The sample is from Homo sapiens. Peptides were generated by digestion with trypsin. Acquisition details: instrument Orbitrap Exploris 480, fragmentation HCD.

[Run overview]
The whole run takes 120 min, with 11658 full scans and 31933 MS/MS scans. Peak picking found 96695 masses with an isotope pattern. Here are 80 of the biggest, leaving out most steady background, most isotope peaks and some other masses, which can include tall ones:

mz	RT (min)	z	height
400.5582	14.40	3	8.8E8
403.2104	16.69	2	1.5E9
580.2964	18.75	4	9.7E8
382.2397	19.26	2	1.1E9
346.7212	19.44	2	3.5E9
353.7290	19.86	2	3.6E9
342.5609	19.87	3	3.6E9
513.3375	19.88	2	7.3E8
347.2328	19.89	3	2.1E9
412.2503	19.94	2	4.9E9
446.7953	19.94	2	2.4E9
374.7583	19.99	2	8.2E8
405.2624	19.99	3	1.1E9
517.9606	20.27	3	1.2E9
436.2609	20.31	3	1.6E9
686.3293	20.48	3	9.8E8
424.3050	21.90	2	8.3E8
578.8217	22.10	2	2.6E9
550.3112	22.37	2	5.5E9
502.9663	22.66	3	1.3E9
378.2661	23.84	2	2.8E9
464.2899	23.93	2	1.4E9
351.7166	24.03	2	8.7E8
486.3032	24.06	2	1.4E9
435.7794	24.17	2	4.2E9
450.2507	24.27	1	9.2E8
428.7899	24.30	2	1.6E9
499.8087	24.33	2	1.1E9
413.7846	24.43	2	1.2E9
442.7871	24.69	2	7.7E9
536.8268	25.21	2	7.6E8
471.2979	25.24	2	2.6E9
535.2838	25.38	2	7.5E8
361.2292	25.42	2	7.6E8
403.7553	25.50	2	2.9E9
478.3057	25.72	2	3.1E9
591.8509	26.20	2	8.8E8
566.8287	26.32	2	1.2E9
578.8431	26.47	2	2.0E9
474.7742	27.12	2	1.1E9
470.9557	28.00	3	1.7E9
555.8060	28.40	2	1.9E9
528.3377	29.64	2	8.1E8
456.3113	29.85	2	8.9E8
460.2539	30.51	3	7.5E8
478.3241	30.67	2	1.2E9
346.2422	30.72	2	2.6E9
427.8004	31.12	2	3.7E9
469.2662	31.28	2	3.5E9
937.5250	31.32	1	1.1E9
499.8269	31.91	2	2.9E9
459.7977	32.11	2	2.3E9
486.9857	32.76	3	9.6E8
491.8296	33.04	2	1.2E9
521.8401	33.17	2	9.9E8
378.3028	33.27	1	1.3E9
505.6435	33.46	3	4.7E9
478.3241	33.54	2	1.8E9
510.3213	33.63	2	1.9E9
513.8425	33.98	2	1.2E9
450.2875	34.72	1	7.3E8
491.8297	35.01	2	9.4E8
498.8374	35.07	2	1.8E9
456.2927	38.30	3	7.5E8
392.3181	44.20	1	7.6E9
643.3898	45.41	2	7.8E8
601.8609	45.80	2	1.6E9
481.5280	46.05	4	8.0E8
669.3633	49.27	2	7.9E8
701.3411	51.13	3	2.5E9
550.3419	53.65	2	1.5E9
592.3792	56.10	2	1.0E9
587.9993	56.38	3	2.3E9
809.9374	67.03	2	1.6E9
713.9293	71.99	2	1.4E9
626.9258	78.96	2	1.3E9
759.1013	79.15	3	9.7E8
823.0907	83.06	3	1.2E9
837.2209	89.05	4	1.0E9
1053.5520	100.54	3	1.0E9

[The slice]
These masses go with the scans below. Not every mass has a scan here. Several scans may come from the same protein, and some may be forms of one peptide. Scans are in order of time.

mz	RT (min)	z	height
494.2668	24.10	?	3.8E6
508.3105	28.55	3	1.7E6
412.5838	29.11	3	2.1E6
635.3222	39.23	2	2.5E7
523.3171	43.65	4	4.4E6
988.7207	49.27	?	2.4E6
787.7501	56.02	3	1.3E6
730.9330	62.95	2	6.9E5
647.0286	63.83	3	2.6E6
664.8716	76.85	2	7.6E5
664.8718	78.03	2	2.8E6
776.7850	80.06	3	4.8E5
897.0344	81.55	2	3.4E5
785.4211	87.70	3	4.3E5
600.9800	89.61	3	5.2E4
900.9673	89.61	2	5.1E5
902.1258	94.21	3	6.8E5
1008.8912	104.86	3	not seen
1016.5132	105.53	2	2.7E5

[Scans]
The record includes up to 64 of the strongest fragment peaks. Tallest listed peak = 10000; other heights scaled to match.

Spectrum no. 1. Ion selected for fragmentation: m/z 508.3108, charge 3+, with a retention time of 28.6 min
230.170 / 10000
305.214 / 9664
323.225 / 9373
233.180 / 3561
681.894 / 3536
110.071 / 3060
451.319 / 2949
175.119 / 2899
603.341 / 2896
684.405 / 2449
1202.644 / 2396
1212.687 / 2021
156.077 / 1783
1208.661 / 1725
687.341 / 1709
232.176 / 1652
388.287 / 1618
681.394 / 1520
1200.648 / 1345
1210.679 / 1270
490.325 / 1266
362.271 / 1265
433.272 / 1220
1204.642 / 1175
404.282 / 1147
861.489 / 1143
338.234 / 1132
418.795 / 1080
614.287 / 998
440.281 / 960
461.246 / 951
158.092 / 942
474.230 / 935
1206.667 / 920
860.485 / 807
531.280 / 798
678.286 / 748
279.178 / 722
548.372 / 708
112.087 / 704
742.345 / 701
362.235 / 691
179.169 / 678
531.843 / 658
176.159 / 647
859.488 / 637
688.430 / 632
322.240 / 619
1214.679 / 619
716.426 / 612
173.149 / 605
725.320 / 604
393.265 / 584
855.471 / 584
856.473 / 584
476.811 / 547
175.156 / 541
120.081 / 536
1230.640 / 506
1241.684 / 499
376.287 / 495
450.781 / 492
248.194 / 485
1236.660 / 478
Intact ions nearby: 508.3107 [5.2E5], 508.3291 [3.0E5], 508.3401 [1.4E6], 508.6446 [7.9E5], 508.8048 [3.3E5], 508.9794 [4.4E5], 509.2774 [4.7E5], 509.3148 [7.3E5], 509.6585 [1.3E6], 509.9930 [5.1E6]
Assignment: (+304.21)-VK(+304.21)PETQGR
Match confidence: 0.55
Competing matches: none of these (confidence 0.45)
Peak labels: 305.214 (cleaved tag); 175.119 (y1); 687.341 (y6); 404.282 (b1); 418.795 (b2^2); 461.246 (y4); 158.092 (y1-NH3); 112.087 (imm. R-NH3); 531.843 (b4^2); 376.287 (a1)

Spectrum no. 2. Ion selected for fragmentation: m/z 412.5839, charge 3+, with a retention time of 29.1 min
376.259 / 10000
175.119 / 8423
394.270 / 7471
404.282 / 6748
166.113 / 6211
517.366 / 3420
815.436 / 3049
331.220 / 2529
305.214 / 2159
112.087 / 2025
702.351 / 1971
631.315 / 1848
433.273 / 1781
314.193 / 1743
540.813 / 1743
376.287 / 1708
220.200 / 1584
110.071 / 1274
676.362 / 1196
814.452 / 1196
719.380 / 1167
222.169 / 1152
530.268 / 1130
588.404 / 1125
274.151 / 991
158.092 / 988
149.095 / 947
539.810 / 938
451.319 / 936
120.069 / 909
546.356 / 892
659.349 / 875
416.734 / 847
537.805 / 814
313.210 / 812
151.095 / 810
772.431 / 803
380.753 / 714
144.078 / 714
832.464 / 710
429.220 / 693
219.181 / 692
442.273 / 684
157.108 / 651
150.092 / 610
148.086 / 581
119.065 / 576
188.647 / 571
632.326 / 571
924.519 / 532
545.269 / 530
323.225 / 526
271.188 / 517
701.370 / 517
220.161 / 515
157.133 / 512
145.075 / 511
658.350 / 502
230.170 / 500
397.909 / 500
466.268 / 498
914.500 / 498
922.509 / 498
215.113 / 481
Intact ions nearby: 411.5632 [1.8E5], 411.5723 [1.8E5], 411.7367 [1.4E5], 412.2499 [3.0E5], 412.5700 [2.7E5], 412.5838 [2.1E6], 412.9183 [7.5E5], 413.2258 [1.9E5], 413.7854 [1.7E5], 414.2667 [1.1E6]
Assignment: (+304.21)-VLATTDRR
Match confidence: 0.99
Peak labels: 175.119 (y1); 404.282 (b1); 166.113 (y2^2); 517.366 (b2); 815.436 (y7-NH3); 331.220 (y2); 305.214 (cleaved tag); 112.087 (imm. R-NH3); 702.351 (y6-NH3); 631.315 (y5-NH3); 314.193 (y2-NH3); 376.287 (a1); 814.452 (y7-H2O); 719.380 (y6); 530.268 (y4-NH3); 588.404 (b3); 274.151 (y4^2); 158.092 (y1-NH3); 416.734 (y7^2); 313.210 (y2-H2O); 832.464 (y7); 429.220 (y3-NH3); 157.108 (y1-H2O); 701.370 (y6-H2O); 215.113 (y3-NH3^2)

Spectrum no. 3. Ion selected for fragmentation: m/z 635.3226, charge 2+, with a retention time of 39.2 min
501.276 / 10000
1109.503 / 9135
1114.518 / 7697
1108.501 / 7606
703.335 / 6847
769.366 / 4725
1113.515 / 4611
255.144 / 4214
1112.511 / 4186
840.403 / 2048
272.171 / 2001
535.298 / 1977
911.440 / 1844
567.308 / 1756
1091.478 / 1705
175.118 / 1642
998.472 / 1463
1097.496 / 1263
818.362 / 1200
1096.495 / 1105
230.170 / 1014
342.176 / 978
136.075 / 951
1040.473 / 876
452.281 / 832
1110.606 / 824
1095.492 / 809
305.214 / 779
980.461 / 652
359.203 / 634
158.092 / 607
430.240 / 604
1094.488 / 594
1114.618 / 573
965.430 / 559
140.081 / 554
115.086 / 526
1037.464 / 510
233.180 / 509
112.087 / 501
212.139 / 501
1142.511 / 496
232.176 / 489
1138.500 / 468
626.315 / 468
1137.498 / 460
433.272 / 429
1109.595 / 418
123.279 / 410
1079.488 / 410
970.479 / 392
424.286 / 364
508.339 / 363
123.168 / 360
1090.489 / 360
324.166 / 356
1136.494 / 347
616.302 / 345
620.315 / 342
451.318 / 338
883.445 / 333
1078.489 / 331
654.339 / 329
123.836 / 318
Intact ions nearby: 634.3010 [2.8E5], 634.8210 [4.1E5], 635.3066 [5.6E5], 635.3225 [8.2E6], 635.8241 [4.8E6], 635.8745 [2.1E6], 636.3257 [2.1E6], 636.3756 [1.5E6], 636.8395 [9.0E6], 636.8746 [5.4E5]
Assignment: (+304.21)-FDSDAASPR
Match confidence: 0.99
Peak labels: 501.276 (y5); 703.335 (y7); 769.366 (b4); 255.144 (y2-NH3); 840.403 (b5); 272.171 (y2); 911.440 (b6); 567.308 (b2); 175.118 (y1); 998.472 (b7); 818.362 (y8); 342.176 (y3-NH3); 452.281 (b1); 305.214 (cleaved tag); 980.461 (b7-H2O); 359.203 (y3); 158.092 (y1-NH3); 430.240 (y4); 112.087 (imm. R-NH3); 626.315 (parent-H2O^2); 970.479 (a7); 424.286 (a1); 616.302 (y6); 883.445 (a6); 654.339 (b3)

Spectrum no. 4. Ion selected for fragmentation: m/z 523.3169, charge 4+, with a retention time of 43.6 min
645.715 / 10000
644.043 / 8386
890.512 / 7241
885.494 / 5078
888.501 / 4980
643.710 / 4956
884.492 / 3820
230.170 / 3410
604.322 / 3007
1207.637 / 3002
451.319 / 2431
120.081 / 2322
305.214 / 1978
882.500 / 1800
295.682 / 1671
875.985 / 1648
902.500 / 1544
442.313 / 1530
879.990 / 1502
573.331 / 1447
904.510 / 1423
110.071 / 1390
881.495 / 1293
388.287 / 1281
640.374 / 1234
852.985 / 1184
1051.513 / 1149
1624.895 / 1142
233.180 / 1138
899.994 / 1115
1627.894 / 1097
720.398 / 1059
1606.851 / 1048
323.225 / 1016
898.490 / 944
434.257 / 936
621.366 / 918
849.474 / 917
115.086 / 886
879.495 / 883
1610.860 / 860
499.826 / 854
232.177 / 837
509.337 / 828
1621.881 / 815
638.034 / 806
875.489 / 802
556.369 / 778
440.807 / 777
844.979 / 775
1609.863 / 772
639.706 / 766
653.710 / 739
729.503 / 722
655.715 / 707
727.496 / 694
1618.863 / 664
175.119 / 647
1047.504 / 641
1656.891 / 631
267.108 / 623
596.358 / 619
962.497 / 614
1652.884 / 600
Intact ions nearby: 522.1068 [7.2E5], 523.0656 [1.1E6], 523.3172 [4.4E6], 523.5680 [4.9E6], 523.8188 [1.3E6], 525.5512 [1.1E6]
Assignment: (+304.21)-ERFQNLDK(+304.21)K(+304.21)
Match confidence: 0.99
Peak labels: 604.322 (b7^2); 1207.637 (b7); 451.319 (y1); 120.081 (imm. F); 305.214 (cleaved tag); 295.682 (b2^2); 442.313 (y2^2); 573.331 (b2-NH3); 720.398 (b3-NH3); 434.257 (b1); 499.826 (y3^2); 556.369 (y4^2); 962.497 (b5-NH3)

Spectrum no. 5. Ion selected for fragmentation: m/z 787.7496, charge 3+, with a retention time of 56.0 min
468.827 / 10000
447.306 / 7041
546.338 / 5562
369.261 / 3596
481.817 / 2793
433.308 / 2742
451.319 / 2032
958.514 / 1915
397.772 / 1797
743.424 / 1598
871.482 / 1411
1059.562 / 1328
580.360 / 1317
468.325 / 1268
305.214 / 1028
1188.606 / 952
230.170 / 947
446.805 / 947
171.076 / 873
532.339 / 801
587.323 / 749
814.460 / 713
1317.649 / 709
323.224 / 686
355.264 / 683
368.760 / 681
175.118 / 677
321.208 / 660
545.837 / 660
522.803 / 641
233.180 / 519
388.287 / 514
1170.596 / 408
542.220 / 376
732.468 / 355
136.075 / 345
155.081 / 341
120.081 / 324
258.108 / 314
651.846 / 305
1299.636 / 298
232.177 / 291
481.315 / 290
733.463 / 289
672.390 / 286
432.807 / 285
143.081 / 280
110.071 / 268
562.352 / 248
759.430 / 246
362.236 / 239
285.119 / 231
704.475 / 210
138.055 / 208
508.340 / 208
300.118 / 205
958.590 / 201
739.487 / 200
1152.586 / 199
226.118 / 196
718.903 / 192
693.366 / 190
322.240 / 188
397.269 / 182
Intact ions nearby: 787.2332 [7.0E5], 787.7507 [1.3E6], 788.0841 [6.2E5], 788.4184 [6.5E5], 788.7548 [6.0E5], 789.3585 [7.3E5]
Assignment: (+304.21)-K(+304.21)GVC(+47.98)EETSGAYEK(+304.21)
Match confidence: 0.90
Peak labels: 447.306 (b3^2); 369.261 (b1^2); 433.308 (y1-H2O); 451.319 (y1); 958.514 (y6); 397.772 (b2^2); 743.424 (y3); 871.482 (y5); 1059.562 (y7); 580.360 (y2); 305.214 (cleaved tag); 1188.606 (y8); 587.323 (b5^2); 814.460 (y4); 1317.649 (y9); 522.803 (b4^2); 1170.596 (y8-H2O); 136.075 (imm. Y); 651.846 (b6^2); 1299.636 (y9-H2O); 562.352 (y2-H2O); 693.366 (b7-H2O^2)

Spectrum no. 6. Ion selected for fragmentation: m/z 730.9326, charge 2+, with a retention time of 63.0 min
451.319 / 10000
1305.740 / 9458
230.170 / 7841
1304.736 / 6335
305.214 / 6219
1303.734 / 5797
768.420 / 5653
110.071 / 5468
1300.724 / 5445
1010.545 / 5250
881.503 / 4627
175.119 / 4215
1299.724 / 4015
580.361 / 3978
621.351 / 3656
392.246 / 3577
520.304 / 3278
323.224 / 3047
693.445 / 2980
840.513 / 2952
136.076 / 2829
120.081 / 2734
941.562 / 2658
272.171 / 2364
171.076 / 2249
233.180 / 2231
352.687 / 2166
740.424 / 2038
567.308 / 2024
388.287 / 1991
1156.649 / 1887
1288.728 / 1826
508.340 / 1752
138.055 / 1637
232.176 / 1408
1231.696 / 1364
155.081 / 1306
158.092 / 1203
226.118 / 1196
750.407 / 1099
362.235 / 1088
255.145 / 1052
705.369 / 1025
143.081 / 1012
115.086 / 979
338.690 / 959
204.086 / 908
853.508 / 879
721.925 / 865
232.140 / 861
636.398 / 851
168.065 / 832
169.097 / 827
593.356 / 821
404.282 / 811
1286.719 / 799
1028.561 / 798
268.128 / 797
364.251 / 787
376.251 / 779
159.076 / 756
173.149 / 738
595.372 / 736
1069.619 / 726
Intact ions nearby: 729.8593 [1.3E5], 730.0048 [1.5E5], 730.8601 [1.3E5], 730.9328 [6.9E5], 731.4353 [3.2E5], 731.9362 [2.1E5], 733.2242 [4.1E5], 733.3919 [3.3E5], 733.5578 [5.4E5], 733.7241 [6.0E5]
Assignment: (+304.21)-SQTFLEK(+304.21)
Match confidence: 0.99
Peak labels: 451.319 (y1); 305.214 (cleaved tag); 768.420 (b4); 1010.545 (b6); 881.503 (b5); 580.361 (y2); 621.351 (b3); 392.246 (b1); 520.304 (b2); 693.445 (y3); 840.513 (y4); 120.081 (imm. F); 941.562 (y5); 740.424 (a4); 750.407 (b4-H2O); 853.508 (a5); 721.925 (parent-H2O^2); 593.356 (a3); 364.251 (a1); 1069.619 (y6)

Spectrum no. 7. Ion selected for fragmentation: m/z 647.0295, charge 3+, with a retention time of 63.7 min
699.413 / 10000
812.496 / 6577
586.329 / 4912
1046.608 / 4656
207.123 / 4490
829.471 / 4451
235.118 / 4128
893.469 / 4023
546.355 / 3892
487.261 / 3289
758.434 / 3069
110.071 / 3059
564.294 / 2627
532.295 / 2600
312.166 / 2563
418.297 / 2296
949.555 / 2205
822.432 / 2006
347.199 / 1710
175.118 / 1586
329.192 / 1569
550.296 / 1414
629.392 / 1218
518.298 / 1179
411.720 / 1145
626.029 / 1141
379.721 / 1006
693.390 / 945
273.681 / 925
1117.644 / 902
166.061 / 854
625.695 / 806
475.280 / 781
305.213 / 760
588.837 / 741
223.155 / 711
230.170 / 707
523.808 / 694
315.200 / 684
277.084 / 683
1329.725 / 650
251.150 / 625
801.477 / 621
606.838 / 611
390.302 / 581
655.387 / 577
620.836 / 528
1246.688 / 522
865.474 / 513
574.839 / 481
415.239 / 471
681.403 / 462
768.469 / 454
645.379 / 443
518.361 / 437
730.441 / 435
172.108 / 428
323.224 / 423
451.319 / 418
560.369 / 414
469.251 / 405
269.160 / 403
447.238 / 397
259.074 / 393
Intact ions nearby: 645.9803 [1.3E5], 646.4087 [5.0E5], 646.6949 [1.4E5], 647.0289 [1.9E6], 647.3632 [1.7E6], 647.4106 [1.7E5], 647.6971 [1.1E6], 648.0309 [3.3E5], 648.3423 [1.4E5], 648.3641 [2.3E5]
Assignment: (+304.21)-LQM(+15.99)EAPHIIVGTPGR
Match confidence: 0.99
Peak labels: 699.413 (y7); 812.496 (y8); 586.329 (y6); 1046.608 (y10); 207.123 (int PH-CO); 829.471 (b5-CH4SO); 235.118 (int PH); 893.469 (b5); 546.355 (b2); 487.261 (y5); 758.434 (b4-CH4SO); 110.071 (imm. H); 564.294 (b7^2); 312.166 (y3-NH3); 418.297 (b1); 949.555 (y9); 822.432 (b4); 175.118 (y1); 329.192 (y3); 629.392 (b3-CH4SO); 626.029 (parent-CH4SO^3 13C); 693.390 (b3); 1117.644 (y11); 625.695 (parent-CH4SO^3); 475.280 (y9^2); 305.213 (cleaved tag); 223.155 (int HI-CO); 523.808 (y10^2); 277.084 (int M(+15.99)E); 1329.725 (y13-CH4SO); 251.150 (int HI); 390.302 (a1); 620.836 (b8^2); 1246.688 (y12); 865.474 (a5); 681.403 (y7-H2O); 518.361 (a2); 469.251 (y5-H2O); 259.074 (int M(+15.99)E-H2O)

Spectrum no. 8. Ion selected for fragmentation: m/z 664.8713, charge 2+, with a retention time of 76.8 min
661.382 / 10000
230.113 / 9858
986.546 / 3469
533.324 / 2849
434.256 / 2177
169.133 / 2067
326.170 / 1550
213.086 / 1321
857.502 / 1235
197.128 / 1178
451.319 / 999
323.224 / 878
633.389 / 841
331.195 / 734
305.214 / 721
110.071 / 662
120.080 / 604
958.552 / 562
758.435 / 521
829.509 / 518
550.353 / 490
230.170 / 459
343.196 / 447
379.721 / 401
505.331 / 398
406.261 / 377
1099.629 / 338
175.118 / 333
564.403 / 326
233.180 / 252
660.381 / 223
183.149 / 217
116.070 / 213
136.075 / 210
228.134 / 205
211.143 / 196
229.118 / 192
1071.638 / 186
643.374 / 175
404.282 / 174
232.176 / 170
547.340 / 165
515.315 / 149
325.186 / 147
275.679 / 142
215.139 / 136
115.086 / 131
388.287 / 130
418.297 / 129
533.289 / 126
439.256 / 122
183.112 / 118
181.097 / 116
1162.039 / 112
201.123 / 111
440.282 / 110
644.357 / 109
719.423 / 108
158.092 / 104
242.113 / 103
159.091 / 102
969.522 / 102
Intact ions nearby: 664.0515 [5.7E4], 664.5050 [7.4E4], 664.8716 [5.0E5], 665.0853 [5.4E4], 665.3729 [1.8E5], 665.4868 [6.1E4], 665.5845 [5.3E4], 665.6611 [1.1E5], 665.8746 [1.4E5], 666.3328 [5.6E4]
Assignment: (+304.21)-EVQPVELPN
Match confidence: 0.99
Peak labels: 661.382 (b3); 230.113 (y2); 986.546 (b6); 533.324 (b2); 434.256 (b1); 169.133 (int PV-CO); 326.170 (y3-NH3); 213.086 (y2-NH3); 857.502 (b5); 197.128 (int PV); 633.389 (a3); 305.214 (cleaved tag); 958.552 (a6); 758.435 (b4); 829.509 (a5); 343.196 (y3); 505.331 (a2); 406.261 (a1); 1099.629 (b7); 183.149 (int LP-CO); 228.134 (int VQ); 211.143 (int LP); 229.118 (int VE); 1071.638 (a7); 643.374 (b3-H2O); 515.315 (b2-H2O); 325.186 (y3-H2O); 439.256 (int PVEL); 201.123 (int VE-CO); 644.357 (b3-NH3); 969.522 (b6-NH3)

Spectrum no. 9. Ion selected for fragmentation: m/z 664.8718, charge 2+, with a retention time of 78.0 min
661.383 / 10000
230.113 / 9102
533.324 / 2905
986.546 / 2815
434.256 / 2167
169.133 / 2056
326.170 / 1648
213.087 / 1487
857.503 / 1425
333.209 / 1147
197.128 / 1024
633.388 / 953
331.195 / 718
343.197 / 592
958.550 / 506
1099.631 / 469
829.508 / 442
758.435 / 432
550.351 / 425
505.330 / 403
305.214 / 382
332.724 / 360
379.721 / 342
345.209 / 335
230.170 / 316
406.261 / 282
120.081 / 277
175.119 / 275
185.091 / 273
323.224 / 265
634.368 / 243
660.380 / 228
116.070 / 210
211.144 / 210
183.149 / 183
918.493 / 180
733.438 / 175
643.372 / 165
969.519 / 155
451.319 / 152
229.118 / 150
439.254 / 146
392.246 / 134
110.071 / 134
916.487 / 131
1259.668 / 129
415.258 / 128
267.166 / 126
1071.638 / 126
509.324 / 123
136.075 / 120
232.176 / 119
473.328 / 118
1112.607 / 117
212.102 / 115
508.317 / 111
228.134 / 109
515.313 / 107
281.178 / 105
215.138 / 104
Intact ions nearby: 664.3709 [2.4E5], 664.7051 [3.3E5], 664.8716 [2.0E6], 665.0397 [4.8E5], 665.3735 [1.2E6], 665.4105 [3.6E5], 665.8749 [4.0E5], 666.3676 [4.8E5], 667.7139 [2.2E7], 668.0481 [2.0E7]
Same precursor as scan 8. Shared peaks include scan 8's b2, b3, b4, b5, b6, b7, y2 and y3.
Assignment: (+304.21)-EVQPVELPN
Match confidence: 0.99
Peak labels: 661.383 (b3); 230.113 (y2); 533.324 (b2); 986.546 (b6); 434.256 (b1); 169.133 (int PV-CO); 326.170 (y3-NH3); 213.087 (y2-NH3); 857.503 (b5); 197.128 (int PV); 633.388 (a3); 343.197 (y3); 958.550 (a6); 1099.631 (b7); 829.508 (a5); 758.435 (b4); 505.330 (a2); 305.214 (cleaved tag); 406.261 (a1); 211.144 (int LP); 183.149 (int LP-CO); 643.372 (b3-H2O); 969.519 (b6-NH3); 229.118 (int VE); 439.254 (int PVEL); 1071.638 (a7); 212.102 (y2-H2O); 228.134 (int VQ); 515.313 (b2-H2O)

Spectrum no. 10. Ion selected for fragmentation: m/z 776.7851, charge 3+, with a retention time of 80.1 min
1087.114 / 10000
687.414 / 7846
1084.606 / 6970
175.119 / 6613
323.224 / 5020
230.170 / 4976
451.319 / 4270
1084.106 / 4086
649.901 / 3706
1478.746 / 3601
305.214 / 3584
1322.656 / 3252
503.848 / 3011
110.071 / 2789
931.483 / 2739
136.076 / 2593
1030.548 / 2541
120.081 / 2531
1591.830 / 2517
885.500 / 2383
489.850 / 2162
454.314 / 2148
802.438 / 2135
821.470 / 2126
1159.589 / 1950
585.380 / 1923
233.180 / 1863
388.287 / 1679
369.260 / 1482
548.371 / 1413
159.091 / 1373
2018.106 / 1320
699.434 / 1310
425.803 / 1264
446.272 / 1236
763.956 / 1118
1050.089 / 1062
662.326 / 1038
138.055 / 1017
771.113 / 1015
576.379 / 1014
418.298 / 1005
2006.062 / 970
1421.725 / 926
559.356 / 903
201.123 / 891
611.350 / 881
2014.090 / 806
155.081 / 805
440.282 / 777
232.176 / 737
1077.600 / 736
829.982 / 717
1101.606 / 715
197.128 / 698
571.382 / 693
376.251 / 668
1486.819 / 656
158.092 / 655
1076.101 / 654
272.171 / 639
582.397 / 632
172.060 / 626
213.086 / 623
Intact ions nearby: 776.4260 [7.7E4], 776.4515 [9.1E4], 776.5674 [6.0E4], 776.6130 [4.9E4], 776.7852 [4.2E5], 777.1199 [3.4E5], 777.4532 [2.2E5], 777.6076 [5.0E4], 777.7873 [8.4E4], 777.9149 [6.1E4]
Assignment: (+304.21)-K(+304.21)LGVYEVEDQITAVR
Match confidence: 0.99
Peak labels: 687.414 (y6); 175.119 (y1); 649.901 (b6^2); 1478.746 (y13); 305.214 (cleaved tag); 1322.656 (y11); 503.848 (b4^2); 931.483 (y8); 136.076 (imm. Y); 1030.548 (y9); 1591.830 (y14); 885.500 (b10^2); 454.314 (b3^2); 802.438 (y7); 821.470 (b9^2); 1159.589 (y10); 585.380 (b5^2); 369.260 (b1^2); 699.434 (b7^2); 425.803 (b2^2); 446.272 (y4); 763.956 (b8^2); 771.113 (parent-NH3^3); 576.379 (b5-H2O^2); 1421.725 (y12); 559.356 (y5); 158.092 (y1-NH3)

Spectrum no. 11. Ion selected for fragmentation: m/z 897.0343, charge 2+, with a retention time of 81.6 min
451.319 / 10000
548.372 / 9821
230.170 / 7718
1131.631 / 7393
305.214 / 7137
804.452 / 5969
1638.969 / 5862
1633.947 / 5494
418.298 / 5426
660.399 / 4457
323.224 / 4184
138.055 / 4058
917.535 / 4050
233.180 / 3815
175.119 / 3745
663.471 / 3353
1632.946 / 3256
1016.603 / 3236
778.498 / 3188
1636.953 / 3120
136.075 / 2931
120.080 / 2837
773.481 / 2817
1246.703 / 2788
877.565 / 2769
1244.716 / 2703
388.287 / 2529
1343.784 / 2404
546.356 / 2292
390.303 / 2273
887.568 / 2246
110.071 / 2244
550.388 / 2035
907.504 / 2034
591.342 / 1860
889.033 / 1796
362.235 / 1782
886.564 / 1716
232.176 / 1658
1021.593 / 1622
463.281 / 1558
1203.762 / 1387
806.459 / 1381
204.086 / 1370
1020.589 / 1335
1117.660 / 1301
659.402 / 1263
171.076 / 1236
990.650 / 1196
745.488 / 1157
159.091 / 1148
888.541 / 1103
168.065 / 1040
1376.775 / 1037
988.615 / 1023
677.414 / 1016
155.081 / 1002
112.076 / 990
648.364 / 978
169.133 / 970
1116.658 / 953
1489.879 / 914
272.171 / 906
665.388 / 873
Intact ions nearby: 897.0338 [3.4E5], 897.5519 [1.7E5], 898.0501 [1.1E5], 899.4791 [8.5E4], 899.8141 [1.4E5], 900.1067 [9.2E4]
Assignment: (+304.21)-IQNILTEEPK(+304.21)
Match confidence: 0.99
Peak labels: 451.319 (y1); 548.372 (y2); 305.214 (cleaved tag); 418.298 (b1); 660.399 (b3); 773.481 (b4); 546.356 (b2); 390.303 (a1); 907.504 (y5); 886.564 (b5); 1021.593 (y6 13C); 806.459 (y4); 1020.589 (y6); 1117.660 (b7 13C); 659.402 (y3-H2O); 745.488 (a4); 677.414 (y3); 1116.658 (b7)

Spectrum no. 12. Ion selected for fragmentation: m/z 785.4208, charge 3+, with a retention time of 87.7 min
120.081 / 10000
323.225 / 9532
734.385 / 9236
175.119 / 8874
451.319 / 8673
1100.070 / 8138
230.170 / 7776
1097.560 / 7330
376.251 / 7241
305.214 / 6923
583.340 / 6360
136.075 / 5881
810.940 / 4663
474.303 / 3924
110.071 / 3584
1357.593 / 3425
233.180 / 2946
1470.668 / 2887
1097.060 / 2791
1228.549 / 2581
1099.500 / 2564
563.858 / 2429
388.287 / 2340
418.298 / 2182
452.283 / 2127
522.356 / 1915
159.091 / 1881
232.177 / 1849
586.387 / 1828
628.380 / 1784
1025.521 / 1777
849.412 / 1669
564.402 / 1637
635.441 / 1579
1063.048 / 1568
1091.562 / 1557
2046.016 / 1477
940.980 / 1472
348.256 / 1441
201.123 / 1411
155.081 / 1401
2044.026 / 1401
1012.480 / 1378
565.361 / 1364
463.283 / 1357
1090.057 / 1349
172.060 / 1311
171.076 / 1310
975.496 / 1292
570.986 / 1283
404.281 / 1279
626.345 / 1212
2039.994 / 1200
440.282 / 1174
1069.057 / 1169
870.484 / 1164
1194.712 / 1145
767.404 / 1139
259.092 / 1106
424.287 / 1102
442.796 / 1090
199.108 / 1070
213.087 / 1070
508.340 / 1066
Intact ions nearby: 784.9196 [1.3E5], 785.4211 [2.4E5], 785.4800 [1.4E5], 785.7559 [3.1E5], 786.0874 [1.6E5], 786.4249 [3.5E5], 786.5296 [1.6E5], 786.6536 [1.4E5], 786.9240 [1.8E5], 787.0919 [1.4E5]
Assignment: (+304.21)-FK(+304.21)LEESYDMESVLR
Match confidence: 0.99
Peak labels: 120.081 (imm. F); 734.385 (y6); 175.119 (y1); 305.214 (cleaved tag); 136.075 (imm. Y); 810.940 (b8^2); 474.303 (y4); 1357.593 (y11); 1470.668 (y12); 1228.549 (y10); 1099.500 (y9); 563.858 (b4^2); 452.283 (b1); 628.380 (b5^2); 1025.521 (b12-NH3^2); 849.412 (y7); 940.980 (b10^2); 1012.480 (y8); 975.496 (b11-H2O^2); 424.287 (a1); 442.796 (b2^2)

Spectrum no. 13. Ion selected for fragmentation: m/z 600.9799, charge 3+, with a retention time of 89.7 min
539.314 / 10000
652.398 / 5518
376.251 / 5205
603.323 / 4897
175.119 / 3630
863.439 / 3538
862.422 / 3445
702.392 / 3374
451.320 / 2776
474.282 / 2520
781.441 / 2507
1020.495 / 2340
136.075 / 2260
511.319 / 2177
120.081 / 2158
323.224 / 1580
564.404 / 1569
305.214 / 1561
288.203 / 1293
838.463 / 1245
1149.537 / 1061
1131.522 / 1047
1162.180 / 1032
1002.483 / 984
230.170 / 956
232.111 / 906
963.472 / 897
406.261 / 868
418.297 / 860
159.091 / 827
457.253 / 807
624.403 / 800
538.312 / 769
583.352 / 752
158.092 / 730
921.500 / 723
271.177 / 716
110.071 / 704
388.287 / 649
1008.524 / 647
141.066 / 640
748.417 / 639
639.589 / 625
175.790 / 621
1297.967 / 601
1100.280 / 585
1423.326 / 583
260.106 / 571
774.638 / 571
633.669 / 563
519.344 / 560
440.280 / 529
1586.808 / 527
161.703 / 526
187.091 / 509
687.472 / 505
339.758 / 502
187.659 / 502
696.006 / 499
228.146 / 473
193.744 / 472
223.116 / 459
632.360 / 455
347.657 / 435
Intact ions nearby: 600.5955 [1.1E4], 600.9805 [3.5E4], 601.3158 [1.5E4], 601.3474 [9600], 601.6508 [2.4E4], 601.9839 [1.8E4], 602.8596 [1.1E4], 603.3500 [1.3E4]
Assignment: (+304.21)-AYLEGTC(+57.02)VEWLR
Match confidence: 0.99
Peak labels: 539.314 (b2); 652.398 (b3); 376.251 (b1); 603.323 (y4); 175.119 (y1); 862.422 (y6); 702.392 (y5); 474.282 (y3); 781.441 (b4); 1020.495 (y8); 136.075 (imm. Y); 511.319 (a2); 305.214 (cleaved tag); 288.203 (y2); 838.463 (b5); 1149.537 (y9); 1131.522 (y9-H2O); 1002.483 (y8-H2O); 232.111 (int C(+57.02)V-CO); 963.472 (y7); 159.091 (imm. W); 457.253 (y3-NH3); 624.403 (a3); 158.092 (y1-NH3); 921.500 (b6-H2O); 271.177 (y2-NH3); 260.106 (int C(+57.02)V)

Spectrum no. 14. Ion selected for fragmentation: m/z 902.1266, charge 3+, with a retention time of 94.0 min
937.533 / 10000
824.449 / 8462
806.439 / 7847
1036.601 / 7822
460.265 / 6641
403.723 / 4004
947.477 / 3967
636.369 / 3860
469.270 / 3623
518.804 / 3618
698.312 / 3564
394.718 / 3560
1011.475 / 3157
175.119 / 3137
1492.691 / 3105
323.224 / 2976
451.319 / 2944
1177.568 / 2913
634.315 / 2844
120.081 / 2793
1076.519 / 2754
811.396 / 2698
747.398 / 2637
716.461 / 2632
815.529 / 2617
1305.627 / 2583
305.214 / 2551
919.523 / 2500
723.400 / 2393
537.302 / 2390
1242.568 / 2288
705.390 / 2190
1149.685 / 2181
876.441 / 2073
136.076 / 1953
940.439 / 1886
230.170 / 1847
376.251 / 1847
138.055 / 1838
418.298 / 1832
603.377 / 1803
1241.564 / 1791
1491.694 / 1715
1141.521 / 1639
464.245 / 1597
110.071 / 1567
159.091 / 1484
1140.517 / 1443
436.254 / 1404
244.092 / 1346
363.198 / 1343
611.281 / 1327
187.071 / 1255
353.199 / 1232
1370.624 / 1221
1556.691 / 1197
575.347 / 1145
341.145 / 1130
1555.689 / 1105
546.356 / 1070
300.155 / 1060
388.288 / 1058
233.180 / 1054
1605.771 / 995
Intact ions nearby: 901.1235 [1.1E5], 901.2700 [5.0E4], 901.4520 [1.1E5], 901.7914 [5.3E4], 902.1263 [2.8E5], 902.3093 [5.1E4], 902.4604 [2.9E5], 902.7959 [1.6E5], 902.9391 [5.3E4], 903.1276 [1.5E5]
Assignment: (+304.21)-MTVSTLVLGEGATEAEISM(+15.99)TSTR
Match confidence: 0.99
Peak labels: 937.533 (b6); 824.449 (b5); 806.439 (b5-H2O); 1036.601 (b7); 947.477 (y9-CH4SO); 636.369 (b3); 698.312 (y6); 1011.475 (y9); 175.119 (y1); 1177.568 (y11-CH4SO); 634.315 (y6-CH4SO); 1076.519 (y10-CH4SO); 811.396 (y7); 747.398 (y7-CH4SO); 1305.627 (y13-CH4SO); 305.214 (cleaved tag); 919.523 (b6-H2O); 723.400 (b4); 537.302 (b2); 1242.568 (y11 13C); 705.390 (b4-H2O); 1149.685 (b8); 876.441 (y8-CH4SO); 940.439 (y8); 1241.564 (y11); 1491.694 (y15-CH4SO); 1141.521 (y10 13C); 464.245 (y4); 1140.517 (y10); 436.254 (b1); 244.092 (int GEG); 363.198 (y3); 611.281 (y5); 187.071 (int GE); 1556.691 (y15 13C); 341.145 (y6-NH3^2); 1555.689 (y15); 300.155 (int LGE)

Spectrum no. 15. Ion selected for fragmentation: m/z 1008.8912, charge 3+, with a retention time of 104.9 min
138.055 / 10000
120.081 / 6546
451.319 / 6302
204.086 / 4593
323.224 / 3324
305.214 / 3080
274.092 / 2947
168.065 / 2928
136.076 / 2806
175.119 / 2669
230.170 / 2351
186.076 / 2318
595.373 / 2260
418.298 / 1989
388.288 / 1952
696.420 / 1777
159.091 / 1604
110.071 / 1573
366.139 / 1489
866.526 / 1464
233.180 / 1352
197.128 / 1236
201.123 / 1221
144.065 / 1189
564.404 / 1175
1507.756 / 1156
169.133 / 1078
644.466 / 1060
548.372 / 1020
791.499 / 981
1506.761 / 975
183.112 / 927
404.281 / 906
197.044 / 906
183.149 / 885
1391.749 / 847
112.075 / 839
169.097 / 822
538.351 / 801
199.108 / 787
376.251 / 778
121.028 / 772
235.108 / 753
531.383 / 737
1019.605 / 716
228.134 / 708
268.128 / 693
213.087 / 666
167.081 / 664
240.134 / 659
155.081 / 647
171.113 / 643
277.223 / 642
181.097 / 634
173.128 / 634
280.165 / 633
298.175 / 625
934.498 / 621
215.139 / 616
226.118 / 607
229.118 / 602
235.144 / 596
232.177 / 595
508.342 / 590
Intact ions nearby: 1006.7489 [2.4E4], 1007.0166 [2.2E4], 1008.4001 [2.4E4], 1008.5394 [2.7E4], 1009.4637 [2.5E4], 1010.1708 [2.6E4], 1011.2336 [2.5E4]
Assignment: (+304.21)-ILLM(+15.99)DLNEEDPTVLELGITGSK(+304.21)
Match confidence: 0.99
Peak labels: 451.319 (y1); 305.214 (cleaved tag); 595.373 (y3); 418.298 (b1); 696.420 (y4); 866.526 (y6); 1507.756 (b10 13C); 644.466 (b3); 791.499 (b4); 1506.761 (b10); 1391.749 (b9); 538.351 (y2); 531.383 (b2); 1019.605 (b6)

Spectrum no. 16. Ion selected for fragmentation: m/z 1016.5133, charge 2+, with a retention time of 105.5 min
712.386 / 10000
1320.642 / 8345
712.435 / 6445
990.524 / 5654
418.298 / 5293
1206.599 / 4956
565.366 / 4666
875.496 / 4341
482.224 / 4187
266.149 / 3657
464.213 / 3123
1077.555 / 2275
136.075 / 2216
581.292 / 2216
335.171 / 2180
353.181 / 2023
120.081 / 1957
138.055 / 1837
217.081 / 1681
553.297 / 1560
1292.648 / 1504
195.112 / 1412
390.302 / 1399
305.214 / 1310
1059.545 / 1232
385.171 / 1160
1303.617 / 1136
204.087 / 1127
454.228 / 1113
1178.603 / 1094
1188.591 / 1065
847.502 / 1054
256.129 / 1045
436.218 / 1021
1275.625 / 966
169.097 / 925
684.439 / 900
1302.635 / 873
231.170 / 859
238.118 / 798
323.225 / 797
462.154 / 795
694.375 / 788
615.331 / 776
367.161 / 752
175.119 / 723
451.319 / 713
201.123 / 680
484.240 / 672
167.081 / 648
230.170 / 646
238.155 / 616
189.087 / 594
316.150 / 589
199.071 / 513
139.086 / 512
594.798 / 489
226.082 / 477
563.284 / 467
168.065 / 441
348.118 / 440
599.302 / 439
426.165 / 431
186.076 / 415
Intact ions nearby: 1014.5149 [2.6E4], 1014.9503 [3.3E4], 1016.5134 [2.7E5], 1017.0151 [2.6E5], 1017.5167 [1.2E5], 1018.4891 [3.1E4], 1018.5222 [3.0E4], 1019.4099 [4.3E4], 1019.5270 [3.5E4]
Assignment: (+304.21)-IFFYDSENPPASEVL
Match confidence: 0.99
Peak labels: 712.386 (y7); 1320.642 (b8); 712.435 (b3); 990.524 (b5); 418.298 (b1); 1206.599 (b7); 565.366 (b2); 875.496 (b4); 482.224 (int PPASE); 266.149 (int PPA); 1077.555 (b6); 136.075 (imm. Y); 581.292 (int PPASEV); 353.181 (int PPAS); 120.081 (imm. F); 217.081 (int SE); 1292.648 (a8); 195.112 (int PP); 390.302 (a1); 305.214 (cleaved tag); 1059.545 (b6-H2O); 385.171 (int PASE); 1303.617 (b8-NH3); 1178.603 (a7); 1188.591 (b7-H2O); 847.502 (a4); 256.129 (int PAS); 169.097 (int PA); 684.439 (a3); 1302.635 (b8-H2O); 231.170 (y2); 238.118 (int PAS-H2O); 694.375 (y7-H2O); 615.331 (y6); 484.240 (int PASEV); 189.087 (int SE-CO); 316.150 (int SEV); 199.071 (int SE-H2O); 426.165 (int FYD)

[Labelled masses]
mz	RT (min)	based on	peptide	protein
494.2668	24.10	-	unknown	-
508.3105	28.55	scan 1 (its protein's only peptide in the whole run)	(+304.21)-VK(+304.21)PETQGR (uncertain)	SIGLEC5 (or a close relative), if the peptide is right (rests on one peptide)
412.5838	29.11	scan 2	(+304.21)-VLATTDRR	AQP1
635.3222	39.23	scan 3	(+304.21)-FDSDAASPR	HLA-C (or a close relative)
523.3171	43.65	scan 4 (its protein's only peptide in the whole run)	(+304.21)-ERFQNLDK(+304.21)K(+304.21)	ARPC1B (rests on one peptide)
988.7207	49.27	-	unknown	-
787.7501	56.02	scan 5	(+304.21)-K(+304.21)GVC(+47.98)EETSGAYEK(+304.21)	AMBP
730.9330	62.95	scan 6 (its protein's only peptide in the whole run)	(+304.21)-SQTFLEK(+304.21)	TOR1AIP1 (rests on one peptide)
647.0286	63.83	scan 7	(+304.21)-LQM(+15.99)EAPHIIVGTPGR	EIF4A1
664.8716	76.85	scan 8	(+304.21)-EVQPVELPN	PON1
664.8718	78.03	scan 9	(+304.21)-EVQPVELPN	PON1
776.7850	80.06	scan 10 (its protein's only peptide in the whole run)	(+304.21)-K(+304.21)LGVYEVEDQITAVR	FAP (rests on one peptide)
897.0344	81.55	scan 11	(+304.21)-IQNILTEEPK(+304.21)	PON1
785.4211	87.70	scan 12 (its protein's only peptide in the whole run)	(+304.21)-FK(+304.21)LEESYDMESVLR	SERPINB6 (rests on one peptide)
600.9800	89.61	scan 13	(+304.21)-AYLEGTC(+57.02)VEWLR	HLA-C
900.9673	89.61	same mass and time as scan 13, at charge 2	(+304.21)-AYLEGTC(+57.02)VEWLR	HLA-C
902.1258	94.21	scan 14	(+304.21)-MTVSTLVLGEGATEAEISM(+15.99)TSTR	AMBP
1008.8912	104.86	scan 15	(+304.21)-ILLM(+15.99)DLNEEDPTVLELGITGSK(+304.21)	PON1
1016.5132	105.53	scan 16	(+304.21)-IFFYDSENPPASEVL	PON1

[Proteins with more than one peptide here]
- Scans 3 and 13: 2 peptides of HLA class I histocompatibility antigen, C alpha chain (HLA-C, P10321). These scans cover residues 60-68 and 182-193 of its 366 residues. 1 of the peptides could also come from a close relative.
- Scans 5 and 14: 2 peptides of Protein AMBP (AMBP, P02760). These scans cover residues 63-85 and 88-100 of its 352 residues.
- Scans 8, 9, 11, 15 and 16: 4 peptides of Serum paraoxonase/arylesterase 1 (PON1, P27169). These scans cover residues 33-41, 85-106, 291-305 and 307-316 of its 355 residues.